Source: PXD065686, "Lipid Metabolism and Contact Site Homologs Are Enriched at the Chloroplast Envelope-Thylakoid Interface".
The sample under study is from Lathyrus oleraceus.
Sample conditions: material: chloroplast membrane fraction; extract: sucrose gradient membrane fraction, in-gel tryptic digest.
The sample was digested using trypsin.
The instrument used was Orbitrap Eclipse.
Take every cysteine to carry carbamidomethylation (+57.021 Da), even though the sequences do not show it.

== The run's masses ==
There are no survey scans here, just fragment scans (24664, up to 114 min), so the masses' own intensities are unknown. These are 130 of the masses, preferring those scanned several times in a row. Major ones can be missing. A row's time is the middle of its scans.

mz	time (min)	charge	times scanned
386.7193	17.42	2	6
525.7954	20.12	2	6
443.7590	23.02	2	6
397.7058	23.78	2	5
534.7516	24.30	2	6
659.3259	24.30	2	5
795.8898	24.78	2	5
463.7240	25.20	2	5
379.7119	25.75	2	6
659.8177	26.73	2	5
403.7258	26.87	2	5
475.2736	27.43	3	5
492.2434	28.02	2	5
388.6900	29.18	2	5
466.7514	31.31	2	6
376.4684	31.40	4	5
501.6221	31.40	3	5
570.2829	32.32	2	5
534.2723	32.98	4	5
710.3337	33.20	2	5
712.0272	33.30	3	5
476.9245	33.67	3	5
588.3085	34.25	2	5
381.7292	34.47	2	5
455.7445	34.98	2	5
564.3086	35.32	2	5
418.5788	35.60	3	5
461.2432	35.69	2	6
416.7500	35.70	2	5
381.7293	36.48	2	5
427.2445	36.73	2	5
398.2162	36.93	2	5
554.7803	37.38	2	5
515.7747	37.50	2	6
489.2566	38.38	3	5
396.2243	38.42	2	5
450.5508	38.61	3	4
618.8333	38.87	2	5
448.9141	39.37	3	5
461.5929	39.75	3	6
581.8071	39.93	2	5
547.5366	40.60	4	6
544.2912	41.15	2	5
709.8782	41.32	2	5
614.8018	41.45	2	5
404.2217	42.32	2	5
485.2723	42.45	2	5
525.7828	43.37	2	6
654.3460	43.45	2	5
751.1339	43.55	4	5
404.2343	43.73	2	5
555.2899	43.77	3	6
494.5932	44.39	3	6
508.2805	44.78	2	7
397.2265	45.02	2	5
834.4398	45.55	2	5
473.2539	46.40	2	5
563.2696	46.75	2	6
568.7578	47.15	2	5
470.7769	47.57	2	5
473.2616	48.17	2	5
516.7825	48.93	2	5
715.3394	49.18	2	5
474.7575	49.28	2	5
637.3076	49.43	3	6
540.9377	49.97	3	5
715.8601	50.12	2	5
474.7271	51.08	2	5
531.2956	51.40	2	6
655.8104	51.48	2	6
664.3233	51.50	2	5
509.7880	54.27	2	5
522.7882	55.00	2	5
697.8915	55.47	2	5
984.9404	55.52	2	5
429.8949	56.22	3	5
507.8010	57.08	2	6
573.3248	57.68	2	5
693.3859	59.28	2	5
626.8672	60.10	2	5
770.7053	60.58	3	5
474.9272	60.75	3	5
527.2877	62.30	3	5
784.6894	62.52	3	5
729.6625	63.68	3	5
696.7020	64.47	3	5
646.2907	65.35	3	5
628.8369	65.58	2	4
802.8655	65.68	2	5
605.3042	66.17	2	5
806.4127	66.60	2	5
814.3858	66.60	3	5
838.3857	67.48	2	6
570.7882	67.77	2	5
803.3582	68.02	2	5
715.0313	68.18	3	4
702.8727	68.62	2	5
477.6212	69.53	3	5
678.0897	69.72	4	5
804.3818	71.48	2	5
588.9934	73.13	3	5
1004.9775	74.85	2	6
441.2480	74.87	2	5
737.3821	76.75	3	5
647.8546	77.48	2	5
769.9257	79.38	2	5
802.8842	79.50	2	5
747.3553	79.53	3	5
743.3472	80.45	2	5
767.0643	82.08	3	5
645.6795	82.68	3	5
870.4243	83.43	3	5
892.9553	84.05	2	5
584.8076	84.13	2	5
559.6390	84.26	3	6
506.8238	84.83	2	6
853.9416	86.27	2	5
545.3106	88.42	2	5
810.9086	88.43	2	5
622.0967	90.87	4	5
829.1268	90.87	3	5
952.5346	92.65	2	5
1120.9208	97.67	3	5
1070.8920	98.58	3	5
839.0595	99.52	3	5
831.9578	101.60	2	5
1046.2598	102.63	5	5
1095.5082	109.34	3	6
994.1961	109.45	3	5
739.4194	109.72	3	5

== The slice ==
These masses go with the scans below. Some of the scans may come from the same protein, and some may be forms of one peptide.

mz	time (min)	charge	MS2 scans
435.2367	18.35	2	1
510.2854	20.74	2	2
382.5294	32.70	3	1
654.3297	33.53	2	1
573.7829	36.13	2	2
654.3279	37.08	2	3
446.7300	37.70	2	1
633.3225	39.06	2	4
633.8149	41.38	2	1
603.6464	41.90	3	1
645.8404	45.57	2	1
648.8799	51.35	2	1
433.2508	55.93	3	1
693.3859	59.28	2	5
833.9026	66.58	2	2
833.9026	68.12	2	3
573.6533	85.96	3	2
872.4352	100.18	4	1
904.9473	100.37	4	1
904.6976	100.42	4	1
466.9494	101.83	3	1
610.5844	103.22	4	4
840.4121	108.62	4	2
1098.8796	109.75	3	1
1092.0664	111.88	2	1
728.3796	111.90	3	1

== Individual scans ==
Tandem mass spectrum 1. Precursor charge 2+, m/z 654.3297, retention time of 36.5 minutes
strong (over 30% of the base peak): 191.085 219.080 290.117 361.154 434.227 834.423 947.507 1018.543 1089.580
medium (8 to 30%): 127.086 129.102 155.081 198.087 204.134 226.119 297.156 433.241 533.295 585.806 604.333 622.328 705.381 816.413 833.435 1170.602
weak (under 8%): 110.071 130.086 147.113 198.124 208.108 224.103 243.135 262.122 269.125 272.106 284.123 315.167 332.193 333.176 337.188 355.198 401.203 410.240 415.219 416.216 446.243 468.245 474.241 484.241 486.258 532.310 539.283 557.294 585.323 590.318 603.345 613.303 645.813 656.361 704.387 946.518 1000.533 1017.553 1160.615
Assignment: M[Oxidation]AAAIETAVTQ[Deamidated]GK 98%
Peak labels: {"y1-H2O": 129.102, "y1-NH3": 130.086, "y1": 147.113, "b2-CH4SO": 155.081, "a2": 191.085, "y2": 204.134, "b2": 219.080, "b3-CH4SO": 226.119, "int IE": 243.135, "a3": 262.122, "b3-H2O": 272.106, "b3": 290.117, "b4-CH4SO": 297.156, "y3-H2O": 315.167, "y3": 333.176, "b4": 361.154, "int ETAV": 401.203, "b5-CH4SO": 410.240, "int AIET": 415.219, "y4-H2O": 416.216, "y4": 434.227, "a5": 446.243, "b5": 474.241, "y5": 533.295, "b6-CH4SO": 539.283, "y6": 604.333, "prec-CH4SO²⁺": 622.328, "prec-NH3²⁺": 645.813, "y7": 705.381, "y8-H2O": 816.413, "y8": 834.423, "y9": 947.507, "y10-H2O": 1000.533, "y10": 1018.543, "y11": 1089.580, "y12": 1160.615}

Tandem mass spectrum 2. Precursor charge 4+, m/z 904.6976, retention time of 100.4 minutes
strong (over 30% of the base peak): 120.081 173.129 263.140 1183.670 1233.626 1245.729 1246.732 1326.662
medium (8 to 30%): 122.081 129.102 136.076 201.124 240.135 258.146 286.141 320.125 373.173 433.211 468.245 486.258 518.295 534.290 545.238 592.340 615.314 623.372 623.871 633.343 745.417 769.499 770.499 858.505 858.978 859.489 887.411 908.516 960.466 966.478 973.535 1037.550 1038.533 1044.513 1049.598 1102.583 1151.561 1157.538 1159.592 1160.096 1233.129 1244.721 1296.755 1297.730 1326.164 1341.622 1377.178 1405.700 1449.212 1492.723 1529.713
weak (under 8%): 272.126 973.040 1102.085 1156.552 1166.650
Assignment: TVGDIFSSGTGEFDEEEVYEKIPLDLNINKEK 99%
Peak labels: {"imm F": 120.081, "y1-H2O": 129.102, "imm Y": 136.076, "a2": 173.129, "b2": 201.124, "b3-H2O": 240.135, "b3": 258.146, "int VY": 263.140, "int VGD": 272.126, "int GDI": 286.141, "b4": 373.173, "int GDIF": 433.211, "b5-H2O": 468.245, "b5": 486.258, "y4": 518.295, "int YEKI": 534.290, "y10²⁺": 592.340, "b6-H2O": 615.314, "y6": 745.417, "y7": 858.505, "y14²⁺": 858.978, "y15²⁺": 908.516, "y16²⁺": 973.040, "y8": 973.535, "y17²⁺": 1037.550, "y18²⁺": 1102.085, "y18²⁺ isotope": 1102.583, "y19²⁺": 1159.592, "y19²⁺ isotope": 1160.096, "y10-NH3": 1166.650, "y10": 1183.670, "y20²⁺": 1233.129, "y20²⁺ isotope": 1233.626, "y11": 1296.755, "y22²⁺": 1326.164, "y22²⁺ isotope": 1326.662}

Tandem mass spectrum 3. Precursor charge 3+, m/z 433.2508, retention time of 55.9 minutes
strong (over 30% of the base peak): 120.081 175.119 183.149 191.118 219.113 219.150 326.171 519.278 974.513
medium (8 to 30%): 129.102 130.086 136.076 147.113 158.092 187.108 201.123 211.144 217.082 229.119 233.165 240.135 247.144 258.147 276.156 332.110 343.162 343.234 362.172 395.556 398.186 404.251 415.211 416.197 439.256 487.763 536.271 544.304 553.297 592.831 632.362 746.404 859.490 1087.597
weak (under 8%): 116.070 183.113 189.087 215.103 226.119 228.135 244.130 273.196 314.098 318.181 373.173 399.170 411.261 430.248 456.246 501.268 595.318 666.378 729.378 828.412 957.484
Assignment: IPLDLNIN[Deamidated]KEK 99%
Peak labels: {"y1-H2O": 129.102, "y1-NH3": 130.086, "y1": 147.113, "a2": 183.149, "b2": 211.144, "y2-H2O": 258.147, "y2": 276.156, "int PLD": 326.171, "int DLN": 343.162, "int N[Deamidated]KE": 373.173, "y10³⁺": 395.556, "y3": 404.251, "a4": 411.261, "y7²⁺": 430.248, "b4": 439.256, "int LDLN": 456.246, "y8²⁺": 487.763, "y4-H2O": 501.268, "y4": 519.278, "y9²⁺": 544.304, "int PLDLN": 553.297, "y10²⁺": 592.831, "y5": 632.362, "b6": 666.378, "y6-NH3": 729.378, "y6": 746.404, "y7": 859.490, "y8-NH3": 957.484, "y8": 974.513, "y9": 1087.597}

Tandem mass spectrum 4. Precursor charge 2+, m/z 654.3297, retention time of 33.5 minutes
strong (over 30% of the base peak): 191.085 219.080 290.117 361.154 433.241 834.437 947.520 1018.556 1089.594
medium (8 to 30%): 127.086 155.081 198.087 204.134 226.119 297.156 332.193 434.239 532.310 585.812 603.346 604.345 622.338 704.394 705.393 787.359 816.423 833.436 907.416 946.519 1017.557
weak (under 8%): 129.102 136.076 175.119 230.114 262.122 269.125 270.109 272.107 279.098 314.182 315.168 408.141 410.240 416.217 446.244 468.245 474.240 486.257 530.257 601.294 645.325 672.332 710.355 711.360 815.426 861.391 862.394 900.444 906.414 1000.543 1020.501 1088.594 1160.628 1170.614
Assignment: unidentified

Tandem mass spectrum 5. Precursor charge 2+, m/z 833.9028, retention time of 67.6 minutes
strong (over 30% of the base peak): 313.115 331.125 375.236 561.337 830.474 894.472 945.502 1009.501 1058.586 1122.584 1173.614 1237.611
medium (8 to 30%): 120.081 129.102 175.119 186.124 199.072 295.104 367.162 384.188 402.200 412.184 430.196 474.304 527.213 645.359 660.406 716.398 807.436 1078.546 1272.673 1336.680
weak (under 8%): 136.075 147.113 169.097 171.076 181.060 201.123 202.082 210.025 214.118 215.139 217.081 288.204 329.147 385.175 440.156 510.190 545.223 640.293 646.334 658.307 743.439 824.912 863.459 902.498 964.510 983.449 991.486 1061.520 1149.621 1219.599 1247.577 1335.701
Assignment: ESNVDLDSM[Oxidation]VSVSLR 99%
Peak labels: {"y1": 175.119, "int NV-CO": 186.124, "b2-H2O": 199.072, "int SL": 201.123, "int SN": 202.082, "int NV": 214.118, "b2": 217.081, "y2": 288.204, "b3-H2O": 313.115, "int NVD": 329.147, "b3": 331.125, "y3": 375.236, "a4": 402.200, "b4-H2O": 412.184, "b4": 430.196, "y4": 474.304, "b5-H2O": 527.213, "b5": 545.223, "y5": 561.337, "b6-H2O": 640.293, "b6": 658.307, "y6": 660.406, "y7-CH4SO": 743.439, "y7": 807.436, "y8-CH4SO": 830.474, "y8": 894.472, "y9-CH4SO": 945.502, "y9-H2O": 991.486, "y9": 1009.501, "y10-CH4SO": 1058.586, "y10": 1122.584, "y11-CH4SO": 1173.614, "y11-H2O": 1219.599, "y11": 1237.611, "y12": 1336.680}

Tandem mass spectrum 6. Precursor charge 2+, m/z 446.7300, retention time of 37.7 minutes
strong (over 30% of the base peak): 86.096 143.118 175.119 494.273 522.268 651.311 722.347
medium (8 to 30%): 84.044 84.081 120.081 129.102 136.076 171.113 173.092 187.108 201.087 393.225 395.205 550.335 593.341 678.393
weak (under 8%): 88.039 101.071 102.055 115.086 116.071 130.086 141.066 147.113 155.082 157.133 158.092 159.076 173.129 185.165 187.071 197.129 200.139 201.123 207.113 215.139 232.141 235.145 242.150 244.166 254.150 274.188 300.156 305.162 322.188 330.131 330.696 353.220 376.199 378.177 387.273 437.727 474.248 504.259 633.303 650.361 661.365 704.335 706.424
Assignment: GLAEQ[Deamidated]AFR 99%
Peak labels: {"imm E-H2O": 84.044, "imm L/I": 86.096, "imm E": 102.055, "imm F": 120.081, "a2": 143.118, "y1-NH3": 158.092, "b2": 171.113, "int AE-CO": 173.092, "y1": 175.119, "int AE": 201.087, "b3": 242.150, "y2-NH3": 305.162, "y2": 322.188, "int AEQ[Deamidated]": 330.131, "y3-NH3": 376.199, "y3": 393.225, "prec-H2O²⁺": 437.727, "y4-H2O": 504.259, "y4": 522.268, "y5-H2O": 633.303, "y5": 651.311, "y6-H2O": 704.335, "y6": 722.347}

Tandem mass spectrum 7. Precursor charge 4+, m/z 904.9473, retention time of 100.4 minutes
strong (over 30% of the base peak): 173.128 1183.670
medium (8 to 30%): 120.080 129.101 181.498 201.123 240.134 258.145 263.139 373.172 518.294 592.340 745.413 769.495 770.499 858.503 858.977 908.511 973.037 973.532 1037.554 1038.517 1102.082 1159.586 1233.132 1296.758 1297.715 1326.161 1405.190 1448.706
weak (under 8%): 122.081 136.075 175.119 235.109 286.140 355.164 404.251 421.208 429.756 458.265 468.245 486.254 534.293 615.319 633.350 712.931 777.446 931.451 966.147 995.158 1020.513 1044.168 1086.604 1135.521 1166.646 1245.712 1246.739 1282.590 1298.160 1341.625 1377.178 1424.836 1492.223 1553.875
Assignment: TVGDIFSSGTGEFDEEEVYEKIPLDLNINKEK as its M+1 isotope 99%
Peak labels: {"imm F": 120.080, "y1-H2O": 129.101, "imm Y": 136.075, "a2": 173.128, "b2": 201.123, "int FS": 235.109, "b3-H2O": 240.134, "b3": 258.145, "int VY": 263.139, "int GDI": 286.140, "b4-H2O": 355.164, "b4": 373.172, "y3": 404.251, "int YEK": 421.208, "y7²⁺": 429.756, "b5-H2O": 468.245, "b5": 486.254, "y4": 518.294, "int YEKI": 534.293, "y10²⁺": 592.340, "b6-H2O": 615.319, "y12²⁺": 712.931, "y6": 745.413, "y13²⁺": 777.446, "y7": 858.503, "y14²⁺": 858.977, "y15²⁺": 908.511, "y25³⁺": 966.147, "y16²⁺": 973.037, "y8": 973.532, "y26³⁺": 995.158, "y17²⁺": 1037.554, "y27³⁺": 1044.168, "y9": 1086.604, "y18²⁺": 1102.082, "y19²⁺": 1159.586, "y10-NH3": 1166.646, "y10": 1183.670, "y20²⁺": 1233.132, "y11": 1296.758, "y22²⁺": 1326.161, "y24²⁺": 1405.190, "y12": 1424.836, "y25²⁺": 1448.706, "y26²⁺": 1492.223, "y13": 1553.875}

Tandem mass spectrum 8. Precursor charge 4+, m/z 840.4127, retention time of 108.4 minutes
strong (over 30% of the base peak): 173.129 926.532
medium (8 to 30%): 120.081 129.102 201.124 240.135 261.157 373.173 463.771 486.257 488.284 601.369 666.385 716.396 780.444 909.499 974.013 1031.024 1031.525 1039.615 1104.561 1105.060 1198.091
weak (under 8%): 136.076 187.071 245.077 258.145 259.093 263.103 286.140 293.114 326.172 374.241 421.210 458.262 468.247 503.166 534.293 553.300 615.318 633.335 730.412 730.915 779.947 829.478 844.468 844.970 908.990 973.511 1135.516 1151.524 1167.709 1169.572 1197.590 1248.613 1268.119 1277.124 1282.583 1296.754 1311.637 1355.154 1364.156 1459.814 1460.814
Compared with scan 2, the neutral mass is about 257.14 Da lighter. Recurring here: that scan's b2, b3, b4 and b5. Moved by the same mass: that scan's y4 to 261.157 (y2 here), y6 to 488.284 (y4 here), y7 to 601.369 (y5 here), y8 to 716.396 (y6 here), y10 to 926.532 (y8 here).
Assignment: TVGDIFSSGTGEFDEEEVYEKIPLDLNINK 99%
Peak labels: {"imm F": 120.081, "y1-H2O": 129.102, "imm Y": 136.076, "a2": 173.129, "int GE": 187.071, "b2": 201.124, "b3-H2O": 240.135, "int DE": 245.077, "b3": 258.145, "int EE": 259.093, "y2": 261.157, "int FD": 263.103, "int GDI": 286.140, "int YE": 293.114, "int PLD": 326.172, "b4": 373.173, "y3": 374.241, "int YEK": 421.210, "a5": 458.262, "y8²⁺": 463.771, "b5-H2O": 468.247, "b5": 486.257, "y4": 488.284, "int DEEE": 503.166, "int YEKI": 534.293, "int PLDLN": 553.300, "y5": 601.369, "b6-H2O": 615.318, "int PLDLNI": 666.385, "y6": 716.396, "y12²⁺": 730.412, "y12²⁺ isotope": 730.915, "y13²⁺": 779.947, "y13²⁺ isotope": 780.444, "y7": 829.478, "y14²⁺": 844.468, "y14²⁺ isotope": 844.970, "y15²⁺": 908.990, "y8-NH3": 909.499, "y8": 926.532, "y16²⁺": 973.511, "y16²⁺ isotope": 974.013, "y17²⁺": 1031.024, "y17²⁺ isotope": 1031.525, "y9": 1039.615, "y18²⁺": 1104.561, "y18²⁺ isotope": 1105.060, "b12": 1151.524, "y10": 1167.709, "y20²⁺": 1197.590, "y20²⁺ isotope": 1198.091, "y22-NH3²⁺": 1268.119, "y11": 1296.754, "y23-NH3²⁺": 1311.637, "y24-NH3²⁺": 1355.154, "y12": 1459.814, "y12 isotope": 1460.814}

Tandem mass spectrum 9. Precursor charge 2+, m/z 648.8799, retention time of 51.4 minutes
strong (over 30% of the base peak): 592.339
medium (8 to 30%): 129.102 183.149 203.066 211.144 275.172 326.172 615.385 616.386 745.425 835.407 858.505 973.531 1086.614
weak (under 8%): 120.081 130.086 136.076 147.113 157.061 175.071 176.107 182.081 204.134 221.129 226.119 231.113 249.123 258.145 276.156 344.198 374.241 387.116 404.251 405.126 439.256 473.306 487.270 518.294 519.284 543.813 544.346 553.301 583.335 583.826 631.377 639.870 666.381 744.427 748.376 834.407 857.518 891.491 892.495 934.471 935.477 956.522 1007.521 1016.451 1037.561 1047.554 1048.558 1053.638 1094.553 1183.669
Against scan 3, the neutral mass is about 0.99 Da lighter. Shared peaks include scan 3's b2, b4, b6, y1, y2 and y3. Shifted by that mass: that scan's y4 to 518.294, y5 to 631.377, y6 to 745.425, y7 to 858.505, y8 to 973.531.
Assignment: IPLDLNINKEK 99%
Peak labels: {"y1-H2O": 129.102, "y1-NH3": 130.086, "y1": 147.113, "a2": 183.149, "b2": 211.144, "y2-H2O": 258.145, "y2": 276.156, "int PLD": 326.172, "y3": 404.251, "b4": 439.256, "y8²⁺": 487.270, "y4": 518.294, "y9²⁺": 543.813, "int PLDLN": 553.301, "y10-H2O²⁺": 583.335, "y10-NH3²⁺": 583.826, "y10²⁺": 592.339, "y5": 631.377, "prec-H2O²⁺": 639.870, "b6": 666.381, "y6": 745.425, "y7": 858.505, "y8": 973.531, "y9": 1086.614, "y10": 1183.669}

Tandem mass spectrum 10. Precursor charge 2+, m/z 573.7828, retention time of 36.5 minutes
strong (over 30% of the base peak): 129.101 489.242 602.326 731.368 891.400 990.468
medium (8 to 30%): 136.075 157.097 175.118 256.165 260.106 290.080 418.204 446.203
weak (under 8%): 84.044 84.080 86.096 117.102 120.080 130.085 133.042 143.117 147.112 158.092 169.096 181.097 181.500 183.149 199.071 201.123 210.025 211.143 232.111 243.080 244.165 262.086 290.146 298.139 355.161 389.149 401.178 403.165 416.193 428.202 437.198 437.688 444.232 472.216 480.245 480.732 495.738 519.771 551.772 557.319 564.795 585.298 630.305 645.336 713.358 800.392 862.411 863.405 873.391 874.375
Assignment: GVVCELAQN[Deamidated]R 99%
Peak labels: {"imm E-H2O": 84.044, "imm L/I": 86.096, "a2": 129.101, "imm C(cam)": 133.042, "b2": 157.097, "y1-NH3": 158.092, "y1": 175.118, "int VC-CO": 232.111, "b3": 256.165, "int VC": 260.106, "int CE-CO": 262.086, "int CE": 290.080, "y2": 290.146, "int VCE": 389.149, "y3-NH3": 401.178, "int CEL": 403.165, "b4": 416.193, "y3": 418.204, "y7-H2O²⁺": 437.198, "y7-NH3²⁺": 437.688, "y7²⁺": 446.203, "y4-NH3": 472.216, "y4": 489.242, "y8²⁺": 495.738, "y5-NH3": 585.298, "y5": 602.326, "y6-H2O": 713.358, "y6": 731.368, "y7-H2O": 873.391, "y7-NH3": 874.375, "y7": 891.400, "y8": 990.468}

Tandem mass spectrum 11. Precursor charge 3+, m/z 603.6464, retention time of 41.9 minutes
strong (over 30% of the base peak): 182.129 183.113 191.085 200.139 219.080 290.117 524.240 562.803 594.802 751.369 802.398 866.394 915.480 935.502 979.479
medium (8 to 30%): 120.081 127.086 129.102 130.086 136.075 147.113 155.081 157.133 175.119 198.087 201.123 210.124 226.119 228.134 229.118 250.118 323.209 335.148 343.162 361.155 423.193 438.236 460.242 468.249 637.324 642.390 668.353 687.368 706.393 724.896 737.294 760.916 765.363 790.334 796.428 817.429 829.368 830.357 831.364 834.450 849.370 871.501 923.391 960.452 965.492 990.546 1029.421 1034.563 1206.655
Against scan 1, this peptide measures about 501.27 Da heavier. Recurring here: scan 1's b2, b3, b4 and y1. Shifted by that mass: that scan's y3 to 834.450 (y7 here), y4 to 935.502 (y8 here), y5 to 1034.563 (y9 here), y7 to 1206.655 (y11 here).
Assignment: M[Oxidation]AAAIETAVTQGKLNM[Oxidation]K 99%
Peak labels: {"y1-H2O": 129.102, "y1-NH3": 130.086, "y1": 147.113, "b2-CH4SO": 155.081, "a2": 191.085, "b2": 219.080, "b3-CH4SO": 226.119, "b3": 290.117, "b4": 361.155, "y8²⁺": 468.249, "y12²⁺": 668.353, "y6": 706.393, "y13²⁺": 724.896, "y7-NH3": 817.429, "y7": 834.450, "y8-CH4SO": 871.501, "y8": 935.502, "y9": 1034.563, "y11": 1206.655}
Likely also present: QVLDNLTM[Oxidation]EK, charge 2, m/z 603.81; its peaks: b2 228.134, y3 423.193, y4 524.240, y5 637.324, y6 751.369, y7 866.394, y8 979.479

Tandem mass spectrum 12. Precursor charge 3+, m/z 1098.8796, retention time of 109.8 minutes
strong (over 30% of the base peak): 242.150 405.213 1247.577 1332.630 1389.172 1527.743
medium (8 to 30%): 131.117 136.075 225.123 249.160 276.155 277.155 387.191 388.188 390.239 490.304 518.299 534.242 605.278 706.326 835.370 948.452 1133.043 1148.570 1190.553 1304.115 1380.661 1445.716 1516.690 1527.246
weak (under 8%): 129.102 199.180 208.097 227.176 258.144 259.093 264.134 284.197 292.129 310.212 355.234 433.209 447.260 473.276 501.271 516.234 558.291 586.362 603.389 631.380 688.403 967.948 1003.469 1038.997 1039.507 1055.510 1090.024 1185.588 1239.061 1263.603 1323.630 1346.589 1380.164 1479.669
Assignment: LQYLLGINDSTAAALRDSEDSLLETAEEEK 99%
Peak labels: {"y1-H2O": 129.102, "imm Y": 136.075, "int LL-CO": 199.180, "b2-NH3": 225.123, "int LL": 227.176, "b2": 242.150, "int YL-CO": 249.160, "y2-H2O": 258.144, "int EE": 259.093, "int QY-CO": 264.134, "y2": 276.155, "int YL": 277.155, "int LLG": 284.197, "int QY": 292.129, "y3-H2O": 387.191, "b3-NH3": 388.188, "int YLL": 390.239, "b3": 405.213, "int YLLG": 447.260, "a4": 490.304, "b4-NH3": 501.271, "y4-H2O": 516.234, "b4": 518.299, "y4": 534.242, "a5": 603.389, "y5": 605.278, "b5": 631.380, "b6": 688.403, "y6": 706.326, "y7": 835.370, "y8": 948.452, "y18²⁺": 1003.469, "y19²⁺": 1038.997, "y19²⁺ isotope": 1039.507, "y21²⁺": 1133.043, "y10": 1148.570, "y22²⁺": 1190.553, "y23-NH3²⁺": 1239.061, "y23²⁺": 1247.577, "y11": 1263.603, "y24²⁺": 1304.115, "y25-H2O²⁺": 1323.630, "y25²⁺": 1332.630, "y26-H2O²⁺": 1380.164, "y26-NH3²⁺": 1380.661, "y26²⁺": 1389.172, "b27²⁺": 1445.716, "y13": 1479.669, "y28²⁺": 1527.246, "y28²⁺ isotope": 1527.743}

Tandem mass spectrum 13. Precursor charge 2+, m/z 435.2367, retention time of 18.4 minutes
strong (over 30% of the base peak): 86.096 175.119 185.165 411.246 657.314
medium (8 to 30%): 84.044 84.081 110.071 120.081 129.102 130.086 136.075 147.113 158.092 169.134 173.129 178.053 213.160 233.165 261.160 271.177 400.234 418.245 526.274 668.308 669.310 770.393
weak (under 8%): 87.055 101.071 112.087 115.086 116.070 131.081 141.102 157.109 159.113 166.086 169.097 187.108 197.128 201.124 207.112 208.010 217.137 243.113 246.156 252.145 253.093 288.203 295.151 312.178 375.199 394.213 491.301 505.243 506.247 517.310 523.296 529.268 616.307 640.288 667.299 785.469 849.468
Assignment: VIMDVHR 99%
Peak labels: {"imm L/I": 86.096, "imm H": 110.071, "imm R-NH3": 112.087, "y1-H2O": 157.109, "y1-NH3": 158.092, "y1": 175.119, "a2": 185.165, "b2": 213.160, "y2-NH3": 295.151, "y2": 312.178, "y3": 411.246, "y4": 526.274, "y5-NH3": 640.288, "y5": 657.314, "y6": 770.393}

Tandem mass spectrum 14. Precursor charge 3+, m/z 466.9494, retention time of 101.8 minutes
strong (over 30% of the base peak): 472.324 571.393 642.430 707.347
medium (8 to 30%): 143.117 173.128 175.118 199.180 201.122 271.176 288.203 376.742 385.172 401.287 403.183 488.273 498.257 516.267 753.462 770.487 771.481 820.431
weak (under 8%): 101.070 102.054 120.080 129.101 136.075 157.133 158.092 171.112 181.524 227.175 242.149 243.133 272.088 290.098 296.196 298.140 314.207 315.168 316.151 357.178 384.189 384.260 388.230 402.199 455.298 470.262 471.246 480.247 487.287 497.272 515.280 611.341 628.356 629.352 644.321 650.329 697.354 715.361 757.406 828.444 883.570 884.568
Assignment: LSN[Deamidated]SLIQAVALLR 98%
Peak labels: {"imm Q": 101.070, "int AV-CO": 143.117, "y1-NH3": 158.092, "int AV": 171.112, "a2": 173.128, "y1": 175.118, "int LI-CO": 199.180, "b2": 201.122, "int LI": 227.175, "int IQ": 242.149, "y2-NH3": 271.176, "int SN[Deamidated]S-H2O": 272.088, "y2": 288.203, "int SN[Deamidated]S": 290.098, "int SLI-H2O": 296.196, "b3-H2O": 298.140, "int SLI": 314.207, "b3": 316.151, "y3-NH3": 384.260, "b4-H2O": 385.172, "y3": 401.287, "b4": 403.183, "y4-NH3": 455.298, "y4": 472.324, "a5": 488.273, "b5-H2O": 498.257, "b5": 516.267, "y5": 571.393, "b6-H2O": 611.341, "b6": 629.352, "y6": 642.430, "y7-NH3": 753.462, "b7": 757.406, "y7": 770.487, "b8": 828.444, "y8": 883.570}

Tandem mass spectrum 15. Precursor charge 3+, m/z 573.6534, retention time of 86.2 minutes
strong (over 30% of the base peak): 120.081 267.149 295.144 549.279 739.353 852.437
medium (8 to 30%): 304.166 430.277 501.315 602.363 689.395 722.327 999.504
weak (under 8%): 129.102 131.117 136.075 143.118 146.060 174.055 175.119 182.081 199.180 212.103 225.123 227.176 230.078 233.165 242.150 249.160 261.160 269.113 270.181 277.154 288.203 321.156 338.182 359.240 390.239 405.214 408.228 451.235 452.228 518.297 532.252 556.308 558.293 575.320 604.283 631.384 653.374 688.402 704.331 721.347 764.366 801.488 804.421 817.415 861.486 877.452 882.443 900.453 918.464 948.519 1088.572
Against scan 12, the neutral mass is about 1575.68 Da lighter. Shared peaks include scan 12's b2, b3, b4, b5 and b6.
Assignment: LQYLLGINDSTAAALR 90%
Peak labels: {"imm Y": 136.075, "y1": 175.119, "b2-NH3": 225.123, "b2": 242.150, "y2": 288.203, "y3": 359.240, "b3": 405.214, "y4": 430.277, "y5": 501.315, "b4": 518.297, "y6": 602.363, "b5": 631.384, "b6": 688.402, "y7": 689.395, "b7": 801.488, "y8": 804.421, "y9-H2O": 900.453, "y9": 918.464, "y11": 1088.572}

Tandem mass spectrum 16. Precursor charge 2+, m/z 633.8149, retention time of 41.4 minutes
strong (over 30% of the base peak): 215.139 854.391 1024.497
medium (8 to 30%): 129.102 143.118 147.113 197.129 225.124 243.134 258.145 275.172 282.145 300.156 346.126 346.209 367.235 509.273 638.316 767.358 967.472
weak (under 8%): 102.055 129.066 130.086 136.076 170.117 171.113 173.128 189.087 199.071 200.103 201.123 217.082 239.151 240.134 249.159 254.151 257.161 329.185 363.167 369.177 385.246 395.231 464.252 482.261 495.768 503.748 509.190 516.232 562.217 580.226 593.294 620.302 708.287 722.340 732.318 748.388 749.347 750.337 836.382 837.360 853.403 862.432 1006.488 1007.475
Assignment: EIGLSQ[Deamidated]EYAQK 99%
Peak labels: {"a1": 102.055, "y1-H2O": 129.102, "y1-NH3": 130.086, "imm Y": 136.076, "int IG-CO": 143.118, "y1": 147.113, "int IG": 171.113, "int LS-CO": 173.128, "int SQ[Deamidated]-CO": 189.087, "int SQ[Deamidated]-H2O": 199.071, "int AQ": 200.103, "int LS": 201.123, "a2": 215.139, "int SQ[Deamidated]": 217.082, "b2-H2O": 225.124, "b2": 243.134, "y2-H2O": 257.161, "y2-NH3": 258.145, "y2": 275.172, "b3-H2O": 282.145, "b3": 300.156, "y3-NH3": 329.185, "int SQ[Deamidated]E": 346.126, "y3": 346.209, "int YAQ": 363.167, "b4-H2O": 395.231, "b5-H2O": 482.261, "y9-H2O²⁺": 503.748, "int SQ[Deamidated]EY": 509.190, "y4": 509.273, "y5-H2O": 620.302, "y5": 638.316, "y6-H2O": 749.347, "y6-NH3": 750.337, "y6": 767.358, "y7-H2O": 836.382, "y7-NH3": 837.360, "y7": 854.391, "y8": 967.472, "y9-H2O": 1006.488, "y9-NH3": 1007.475, "y9": 1024.497}

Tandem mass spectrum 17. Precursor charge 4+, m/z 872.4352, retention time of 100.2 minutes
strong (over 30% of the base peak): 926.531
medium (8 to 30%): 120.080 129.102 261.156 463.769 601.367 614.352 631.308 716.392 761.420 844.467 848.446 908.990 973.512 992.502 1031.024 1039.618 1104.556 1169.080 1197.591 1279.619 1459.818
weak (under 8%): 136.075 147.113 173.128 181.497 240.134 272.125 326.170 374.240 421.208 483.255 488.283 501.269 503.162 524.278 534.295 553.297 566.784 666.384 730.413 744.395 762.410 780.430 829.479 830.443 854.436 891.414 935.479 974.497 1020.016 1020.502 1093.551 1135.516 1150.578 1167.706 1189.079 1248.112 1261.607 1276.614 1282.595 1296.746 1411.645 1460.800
Compared with scan 8, the neutral mass is about 128.09 Da heavier. Shared peaks include scan 8's y12, y12²⁺, y14²⁺, y15²⁺, y16²⁺, y17²⁺, y18²⁺ and y20²⁺. Moved by the same mass: that scan's b4 to 501.269 (b5 here), b5 to 614.352 (b6 here), b12 to 1279.619 (b13 here).
Assignment: KTVGDIFSSGTGEFDEEEVYEKIPLDLNINK 99%
Peak labels: {"imm F": 120.080, "y1-H2O": 129.102, "imm Y": 136.075, "y1": 147.113, "y2": 261.156, "int VGD": 272.125, "int PLD": 326.170, "y3": 374.240, "int YEK": 421.208, "y8²⁺": 463.769, "b5-H2O": 483.255, "y4": 488.283, "b5": 501.269, "int DEEE": 503.162, "int YEKI": 534.295, "int PLDLN": 553.297, "b12-H2O²⁺": 566.784, "y5": 601.367, "b6": 614.352, "b13-H2O²⁺": 631.308, "int PLDLNI": 666.384, "y6": 716.392, "y12²⁺": 730.413, "b7-NH3": 744.395, "b7": 761.420, "y7": 829.479, "b8-H2O": 830.443, "y14²⁺": 844.467, "b8": 848.446, "y15²⁺": 908.990, "y8": 926.531, "b9": 935.479, "y16²⁺": 973.512, "b10-H2O": 974.497, "b10": 992.502, "y17²⁺": 1031.024, "y9": 1039.618, "b11": 1093.551, "y18²⁺": 1104.556, "b12": 1150.578, "y10": 1167.706, "y19²⁺": 1169.080, "y20-NH3²⁺": 1189.079, "y20²⁺": 1197.591, "y21²⁺": 1248.112, "b13-H2O": 1261.607, "y22²⁺": 1276.614, "b13": 1279.619, "y11": 1296.746, "y12": 1459.818}

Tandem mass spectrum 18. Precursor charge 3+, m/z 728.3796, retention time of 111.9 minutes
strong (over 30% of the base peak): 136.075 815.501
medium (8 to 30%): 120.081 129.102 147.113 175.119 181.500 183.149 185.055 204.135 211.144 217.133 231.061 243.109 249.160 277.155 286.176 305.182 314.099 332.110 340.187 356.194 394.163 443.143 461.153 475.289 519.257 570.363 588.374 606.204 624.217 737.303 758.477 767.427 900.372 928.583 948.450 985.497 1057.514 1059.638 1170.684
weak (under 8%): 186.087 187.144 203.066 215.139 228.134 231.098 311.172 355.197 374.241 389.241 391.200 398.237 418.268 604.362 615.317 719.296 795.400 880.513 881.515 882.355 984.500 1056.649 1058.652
Assignment: DDTEYIYLNQLGGILGLTGK 99%
Peak labels: {"y1-H2O": 129.102, "imm Y": 136.075, "y1": 147.113, "int LT-CO": 187.144, "a2": 203.066, "y2": 204.135, "int LT": 215.139, "int LN": 228.134, "b2": 231.061, "int TE": 231.098, "int NQ": 243.109, "int YI-CO": 249.160, "int YI": 277.155, "y6-NH3²⁺": 286.176, "y3": 305.182, "b3-H2O": 314.099, "b3": 332.110, "int LNQ": 356.194, "int YLN": 391.200, "int TEY": 394.163, "y4": 418.268, "b4-H2O": 443.143, "b4": 461.153, "y5": 475.289, "int YLNQ": 519.257, "y6-H2O": 570.363, "y6": 588.374, "b5-H2O": 606.204, "b5": 624.217, "b6-H2O": 719.296, "b6": 737.303, "y8": 758.477, "y9": 815.501, "b7-H2O": 882.355, "b7": 900.372, "y10": 928.583, "y11": 1056.649, "y12": 1170.684}

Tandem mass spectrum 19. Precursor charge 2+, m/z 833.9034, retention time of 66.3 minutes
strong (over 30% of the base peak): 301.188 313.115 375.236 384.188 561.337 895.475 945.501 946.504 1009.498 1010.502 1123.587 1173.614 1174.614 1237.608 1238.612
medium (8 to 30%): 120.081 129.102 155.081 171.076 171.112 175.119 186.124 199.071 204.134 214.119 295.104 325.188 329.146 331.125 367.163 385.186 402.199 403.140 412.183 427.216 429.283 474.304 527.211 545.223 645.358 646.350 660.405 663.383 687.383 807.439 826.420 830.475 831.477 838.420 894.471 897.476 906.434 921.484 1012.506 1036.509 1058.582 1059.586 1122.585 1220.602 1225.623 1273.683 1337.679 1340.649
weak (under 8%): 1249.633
The same precursor as scan 5. Recurring here: that scan's y4, y5, y6, y7, y8, y9, y10 and y11.
Assignment: ESNVDLDSM[Oxidation]VSVSLR 99%
Peak labels: {"y1": 175.119, "b2-H2O": 199.071, "b3-H2O": 313.115, "int NVD": 329.146, "b3": 331.125, "y3": 375.236, "b4-H2O": 412.183, "y4": 474.304, "b5-H2O": 527.211, "b5": 545.223, "y5": 561.337, "y6": 660.405, "y7": 807.439, "y8-CH4SO": 830.475, "y8-CH4SO isotope": 831.477, "y8": 894.471, "y9-CH4SO": 945.501, "y9": 1009.498, "y10-CH4SO": 1058.582, "y10": 1122.585, "y11-CH4SO": 1173.614, "y11": 1237.608}

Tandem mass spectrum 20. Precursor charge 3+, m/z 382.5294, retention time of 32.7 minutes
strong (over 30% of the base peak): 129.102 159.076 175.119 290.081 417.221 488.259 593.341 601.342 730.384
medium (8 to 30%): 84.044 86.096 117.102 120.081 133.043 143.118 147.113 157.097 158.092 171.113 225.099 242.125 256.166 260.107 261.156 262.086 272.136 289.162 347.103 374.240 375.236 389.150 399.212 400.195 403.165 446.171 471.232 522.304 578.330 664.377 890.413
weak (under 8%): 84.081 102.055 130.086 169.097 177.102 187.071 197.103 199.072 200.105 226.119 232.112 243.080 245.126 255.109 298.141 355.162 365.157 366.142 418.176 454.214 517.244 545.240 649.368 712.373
Compared with scan 10, the neutral mass is about 0.98 Da lighter. Recurring here: that scan's b2, b3 and y1. Moved by the same mass: scan 10's y2 to 289.162, y3 to 417.221, y4 to 488.259, y5 to 601.342, y6 to 730.384.
Assignment: GVVCELAQNR 99%
Peak labels: {"imm E-H2O": 84.044, "imm L/I": 86.096, "imm E": 102.055, "a2": 129.102, "imm C(cam)": 133.043, "b2": 157.097, "y1-NH3": 158.092, "y1": 175.119, "int AQ": 200.105, "int VC-CO": 232.112, "b3": 256.166, "int VC": 260.107, "int CE-CO": 262.086, "y2-NH3": 272.136, "y2": 289.162, "int CE": 290.081, "int VCE": 389.150, "y3-H2O": 399.212, "y3-NH3": 400.195, "int CEL": 403.165, "y3": 417.221, "y4-NH3": 471.232, "y4": 488.259, "a5": 517.244, "b5": 545.240, "y5": 601.342, "y6-H2O": 712.373, "y6": 730.384, "y7": 890.413}

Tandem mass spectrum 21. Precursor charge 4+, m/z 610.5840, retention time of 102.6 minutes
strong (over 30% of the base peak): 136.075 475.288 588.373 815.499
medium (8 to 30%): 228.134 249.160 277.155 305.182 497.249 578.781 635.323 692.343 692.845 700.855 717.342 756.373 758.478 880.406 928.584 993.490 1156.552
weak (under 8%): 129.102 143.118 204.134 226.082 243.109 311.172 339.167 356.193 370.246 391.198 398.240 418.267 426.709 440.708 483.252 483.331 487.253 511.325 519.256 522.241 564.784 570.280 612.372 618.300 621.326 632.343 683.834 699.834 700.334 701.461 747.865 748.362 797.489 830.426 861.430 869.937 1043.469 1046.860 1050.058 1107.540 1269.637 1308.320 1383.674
Relative to scan 18, the neutral mass is about 256.19 Da heavier. Recurring here: that scan's y2, y3, y4, y5, y6, y8, y9 and y10. Moved by the same mass: scan 18's b2 to 487.253 (b4 here), b4 to 717.342 (b6 here), b5 to 880.406 (b7 here), b6 to 993.490 (b8 here), b7 to 1156.552 (b9 here).
Assignment: KKDDTEYIYLNQLGGILGLTGK 99%
Peak labels: {"b2²⁺": 129.102, "imm Y": 136.075, "y2": 204.134, "int LN": 228.134, "int NQ": 243.109, "int YI-CO": 249.160, "int YI": 277.155, "y3": 305.182, "int LNQ": 356.193, "int YLN": 391.198, "y4": 418.267, "b7²⁺": 440.708, "y5": 475.288, "b4": 487.253, "b8²⁺": 497.249, "int YLNQ": 519.256, "b9²⁺": 578.781, "y6": 588.373, "b10²⁺": 635.323, "b11-NH3²⁺": 683.834, "b11²⁺": 692.343, "b11²⁺ isotope": 692.845, "y7": 701.461, "b6": 717.342, "b12-NH3²⁺": 747.865, "b12-NH3²⁺ isotope": 748.362, "b12²⁺": 756.373, "y8": 758.478, "y9-H2O": 797.489, "y9": 815.499, "b15-NH3²⁺": 861.430, "b15²⁺": 869.937, "b7": 880.406, "y10": 928.584, "b8": 993.490, "b9": 1156.552, "b10": 1269.637, "b11": 1383.674}

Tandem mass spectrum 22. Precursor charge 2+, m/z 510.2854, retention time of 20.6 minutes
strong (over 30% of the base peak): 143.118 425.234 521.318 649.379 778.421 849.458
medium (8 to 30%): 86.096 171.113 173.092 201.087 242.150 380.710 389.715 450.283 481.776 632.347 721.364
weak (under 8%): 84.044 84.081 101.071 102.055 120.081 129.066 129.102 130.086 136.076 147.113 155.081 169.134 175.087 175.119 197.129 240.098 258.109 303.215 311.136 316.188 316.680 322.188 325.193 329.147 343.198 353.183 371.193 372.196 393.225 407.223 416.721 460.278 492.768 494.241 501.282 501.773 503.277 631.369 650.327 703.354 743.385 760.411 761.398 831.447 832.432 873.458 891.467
Compared with scan 6, the neutral mass is about 127.11 Da heavier. Shared peaks include scan 6's b2 and b3. Moved by the same mass: that scan's y4 to 649.379 (y5 here), y5 to 778.421 (y6 here), y6 to 849.458 (y7 here).
Assignment: GLAEQAFRK 99%
Peak labels: {"imm E-H2O": 84.044, "imm K-NH3": 84.081, "imm L/I": 86.096, "imm Q": 101.071, "imm E": 102.055, "imm F": 120.081, "y1-H2O": 129.102, "y1-NH3": 130.086, "a2": 143.118, "y1": 147.113, "b2": 171.113, "int AE-CO": 173.092, "int AE": 201.087, "int EQ-H2O": 240.098, "b3": 242.150, "int EQ": 258.109, "y2": 303.215, "int AEQ-H2O": 311.136, "y5-NH3²⁺": 316.680, "y5²⁺": 325.193, "int AEQ": 329.147, "a4": 343.198, "b4-H2O": 353.183, "b4": 371.193, "y6-H2O²⁺": 380.710, "y6²⁺": 389.715, "y7-NH3²⁺": 416.721, "y7²⁺": 425.234, "y3": 450.283, "y8²⁺": 481.776, "prec-H2O²⁺": 501.282, "prec-NH3²⁺": 501.773, "int QAFR": 503.277, "y4": 521.318, "y5-NH3": 632.347, "y5": 649.379, "y6-H2O": 760.411, "y6-NH3": 761.398, "y6": 778.421, "y7-H2O": 831.447, "y7-NH3": 832.432, "y7": 849.458, "b8": 873.458}

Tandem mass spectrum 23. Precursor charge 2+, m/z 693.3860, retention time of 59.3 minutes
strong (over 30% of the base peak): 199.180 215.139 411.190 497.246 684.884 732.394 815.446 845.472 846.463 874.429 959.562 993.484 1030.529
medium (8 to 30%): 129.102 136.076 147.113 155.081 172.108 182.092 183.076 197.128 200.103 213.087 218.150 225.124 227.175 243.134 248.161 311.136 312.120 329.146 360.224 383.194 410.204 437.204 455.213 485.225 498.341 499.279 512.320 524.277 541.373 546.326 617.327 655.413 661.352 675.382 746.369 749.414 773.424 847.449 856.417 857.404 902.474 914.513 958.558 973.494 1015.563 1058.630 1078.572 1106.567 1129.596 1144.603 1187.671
Assignment: QAEVLLADGQLTK 70%; QAEVILADGQLTK 30%
Peak labels, assuming the first: {"y1-H2O": 129.102, "y1": 147.113, "a2": 172.108, "b2-H2O": 182.092, "b2-NH3": 183.076, "b2": 200.103, "y2": 248.161, "b3-H2O": 311.136, "b3-NH3": 312.120, "b3": 329.146, "b4-H2O": 410.204, "b4-NH3": 411.190, "b5-NH3": 524.277, "y5": 546.326, "y6": 661.352, "y7": 732.394, "y8": 845.472, "y9": 958.558}
Likely also present: LLEYGNM[Oxidation]LVQEQENVKR, charge 3, m/z 693.69; its peaks: b2 227.175, y6 773.424, y7 902.474, y8 1030.529, y9 1129.596

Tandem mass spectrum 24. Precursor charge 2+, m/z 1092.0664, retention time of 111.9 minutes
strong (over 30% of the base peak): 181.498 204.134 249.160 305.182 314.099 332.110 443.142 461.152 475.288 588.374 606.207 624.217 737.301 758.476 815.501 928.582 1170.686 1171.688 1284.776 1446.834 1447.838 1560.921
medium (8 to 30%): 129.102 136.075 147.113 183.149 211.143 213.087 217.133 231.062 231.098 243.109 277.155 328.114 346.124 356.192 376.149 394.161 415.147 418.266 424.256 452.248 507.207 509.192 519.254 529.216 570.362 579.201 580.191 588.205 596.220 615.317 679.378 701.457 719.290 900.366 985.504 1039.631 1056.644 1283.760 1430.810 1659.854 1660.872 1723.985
The same neutral mass as scan 18, at another charge and at about the same time. The peaks in common include scan 18's y4, y5, y6, y8, y9, y10, y11 and y12.
Assignment: DDTEYIYLNQLGGILGLTGK 99%
Peak labels: {"y1-H2O": 129.102, "imm Y": 136.075, "y1": 147.113, "y2": 204.134, "int TE-H2O": 213.087, "b2": 231.062, "int TE": 231.098, "int NQ": 243.109, "int YI-CO": 249.160, "int YI": 277.155, "y3": 305.182, "b3-H2O": 314.099, "int DTE-H2O": 328.114, "b3": 332.110, "int DTE": 346.124, "int LNQ": 356.192, "int TEY-H2O": 376.149, "int TEY": 394.161, "y4": 418.266, "b4-H2O": 443.142, "b4": 461.152, "y5": 475.288, "int DTEY": 509.192, "int YLNQ": 519.254, "y6-H2O": 570.362, "y6": 588.374, "a5": 596.220, "b5-H2O": 606.207, "b5": 624.217, "y7": 701.457, "b6-H2O": 719.290, "b6": 737.301, "y8": 758.476, "y9": 815.501, "b7": 900.366, "y10": 928.582, "y11": 1056.644, "y12": 1170.686, "y12 isotope": 1171.688, "y13": 1283.760, "y14": 1446.834}

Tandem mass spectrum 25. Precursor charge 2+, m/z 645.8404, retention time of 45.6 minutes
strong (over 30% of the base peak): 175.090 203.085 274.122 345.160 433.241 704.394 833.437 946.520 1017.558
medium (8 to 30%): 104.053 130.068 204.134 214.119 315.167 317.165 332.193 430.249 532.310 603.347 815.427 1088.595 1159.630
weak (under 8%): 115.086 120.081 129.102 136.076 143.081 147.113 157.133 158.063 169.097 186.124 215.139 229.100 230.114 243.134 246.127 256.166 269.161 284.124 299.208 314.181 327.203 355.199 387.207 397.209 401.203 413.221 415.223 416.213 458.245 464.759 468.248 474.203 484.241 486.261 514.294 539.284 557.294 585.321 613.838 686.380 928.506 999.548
Assignment: MAAAIETAVTQGK 99%
Peak labels: {"imm M": 104.053, "int AA-CO": 115.086, "y1-H2O": 129.102, "int AA": 143.081, "y1": 147.113, "a2": 175.090, "y2-H2O": 186.124, "b2": 203.085, "y2": 204.134, "int AAA": 214.119, "int IE-CO": 215.139, "int TQ": 230.114, "int IE": 243.134, "a3": 246.127, "int AAI": 256.166, "b3": 274.122, "y3-H2O": 314.181, "y3-NH3": 315.167, "a4": 317.165, "int AAAI": 327.203, "y3": 332.193, "b4": 345.160, "int ETAV": 401.203, "y4-NH3": 416.213, "a5": 430.249, "y4": 433.241, "b5": 458.245, "y9-H2O²⁺": 464.759, "y5-H2O": 514.294, "y5": 532.310, "y6": 603.347, "y7-H2O": 686.380, "y7": 704.394, "y8-H2O": 815.427, "y8": 833.437, "y9-H2O": 928.506, "y9": 946.520, "y10-H2O": 999.548, "y10": 1017.558, "y11": 1088.595, "y12": 1159.630}

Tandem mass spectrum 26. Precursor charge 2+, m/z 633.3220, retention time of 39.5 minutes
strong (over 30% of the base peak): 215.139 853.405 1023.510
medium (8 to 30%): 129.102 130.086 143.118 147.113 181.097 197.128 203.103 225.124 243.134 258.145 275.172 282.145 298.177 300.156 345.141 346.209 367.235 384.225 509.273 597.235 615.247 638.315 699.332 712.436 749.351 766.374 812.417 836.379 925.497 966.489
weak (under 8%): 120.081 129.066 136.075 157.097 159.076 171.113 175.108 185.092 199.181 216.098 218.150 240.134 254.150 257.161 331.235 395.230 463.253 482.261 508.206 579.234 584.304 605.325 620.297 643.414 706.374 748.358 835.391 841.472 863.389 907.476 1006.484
Relative to scan 16, this peptide measures about 0.99 Da lighter. The peaks in common include that scan's b2, b3, y1, y2, y3, y4 and y5. Shifted by that mass: that scan's y6 to 766.374, y7 to 853.405, y8 to 966.489, y9 to 1023.510.
Assignment: EIGLSQEYAQK 99%
Peak labels: {"y1-H2O": 129.102, "y1-NH3": 130.086, "imm Y": 136.075, "int IG-CO": 143.118, "y1": 147.113, "int IG": 171.113, "a2": 215.139, "int SQ": 216.098, "b2-H2O": 225.124, "b2": 243.134, "y2-H2O": 257.161, "y2-NH3": 258.145, "y2": 275.172, "b3-H2O": 282.145, "b3": 300.156, "int SQE": 345.141, "y3": 346.209, "b4-H2O": 395.230, "b5-H2O": 482.261, "int SQEY": 508.206, "y4": 509.273, "y5": 638.315, "y6-H2O": 748.358, "y6-NH3": 749.351, "y6": 766.374, "y7-H2O": 835.391, "y7-NH3": 836.379, "y7": 853.405, "y8": 966.489, "y9-NH3": 1006.484, "y9": 1023.510}

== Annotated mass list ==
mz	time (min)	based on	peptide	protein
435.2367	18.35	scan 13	VIMDVHR	TIC110
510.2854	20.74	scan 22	GLAEQAFRK	TIC110
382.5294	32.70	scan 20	GVVCELAQNR	TIC110
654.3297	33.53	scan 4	unknown	-
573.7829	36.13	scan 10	GVVCELAQN[Deamidated]R	TIC110
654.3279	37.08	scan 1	M[Oxidation]AAAIETAVTQ[Deamidated]GK	TIC110
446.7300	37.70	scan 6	GLAEQ[Deamidated]AFR	TIC110
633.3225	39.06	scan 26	EIGLSQEYAQK	TIC110
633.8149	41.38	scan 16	EIGLSQ[Deamidated]EYAQK	TIC110
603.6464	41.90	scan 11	M[Oxidation]AAAIETAVTQGKLNM[Oxidation]K	TIC110
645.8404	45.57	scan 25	MAAAIETAVTQGK	TIC110
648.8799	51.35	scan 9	IPLDLNINKEK	TIC110
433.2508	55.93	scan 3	IPLDLNIN[Deamidated]KEK	TIC110
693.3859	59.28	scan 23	QAEVLLADGQLTK (I or L uncertain)	TIC110
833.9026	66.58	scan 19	ESNVDLDSM[Oxidation]VSVSLR	TIC110
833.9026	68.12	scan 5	ESNVDLDSM[Oxidation]VSVSLR	TIC110
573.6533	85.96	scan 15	LQYLLGINDSTAAALR	TIC110
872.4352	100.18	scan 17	KTVGDIFSSGTGEFDEEEVYEKIPLDLNINK	TIC110
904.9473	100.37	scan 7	TVGDIFSSGTGEFDEEEVYEKIPLDLNINKEK as its M+1 isotope	TIC110
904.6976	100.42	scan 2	TVGDIFSSGTGEFDEEEVYEKIPLDLNINKEK	TIC110
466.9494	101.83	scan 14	LSN[Deamidated]SLIQAVALLR	TIC110
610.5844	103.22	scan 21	KKDDTEYIYLNQLGGILGLTGK	TIC110
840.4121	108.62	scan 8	TVGDIFSSGTGEFDEEEVYEKIPLDLNINK	TIC110
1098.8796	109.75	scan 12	LQYLLGINDSTAAALRDSEDSLLETAEEEK	TIC110
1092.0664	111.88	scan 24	DDTEYIYLNQLGGILGLTGK	TIC110
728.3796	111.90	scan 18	DDTEYIYLNQLGGILGLTGK	TIC110

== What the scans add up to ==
- Scans 1, 2, 3, 5, 6, 7, 8, 9, 10, 11, 12, 13, 14, 15, 16, 17, 18, 19, 20, 21, 22, 23, 24, 25 and 26: 18 peptides of Protein TIC110, chloroplastic (TIC110, O24303). These scans cover residues 728-778, 790-800, 810-826, 833-847, 853-885, 888-910 and 964-993 of its 996 residues.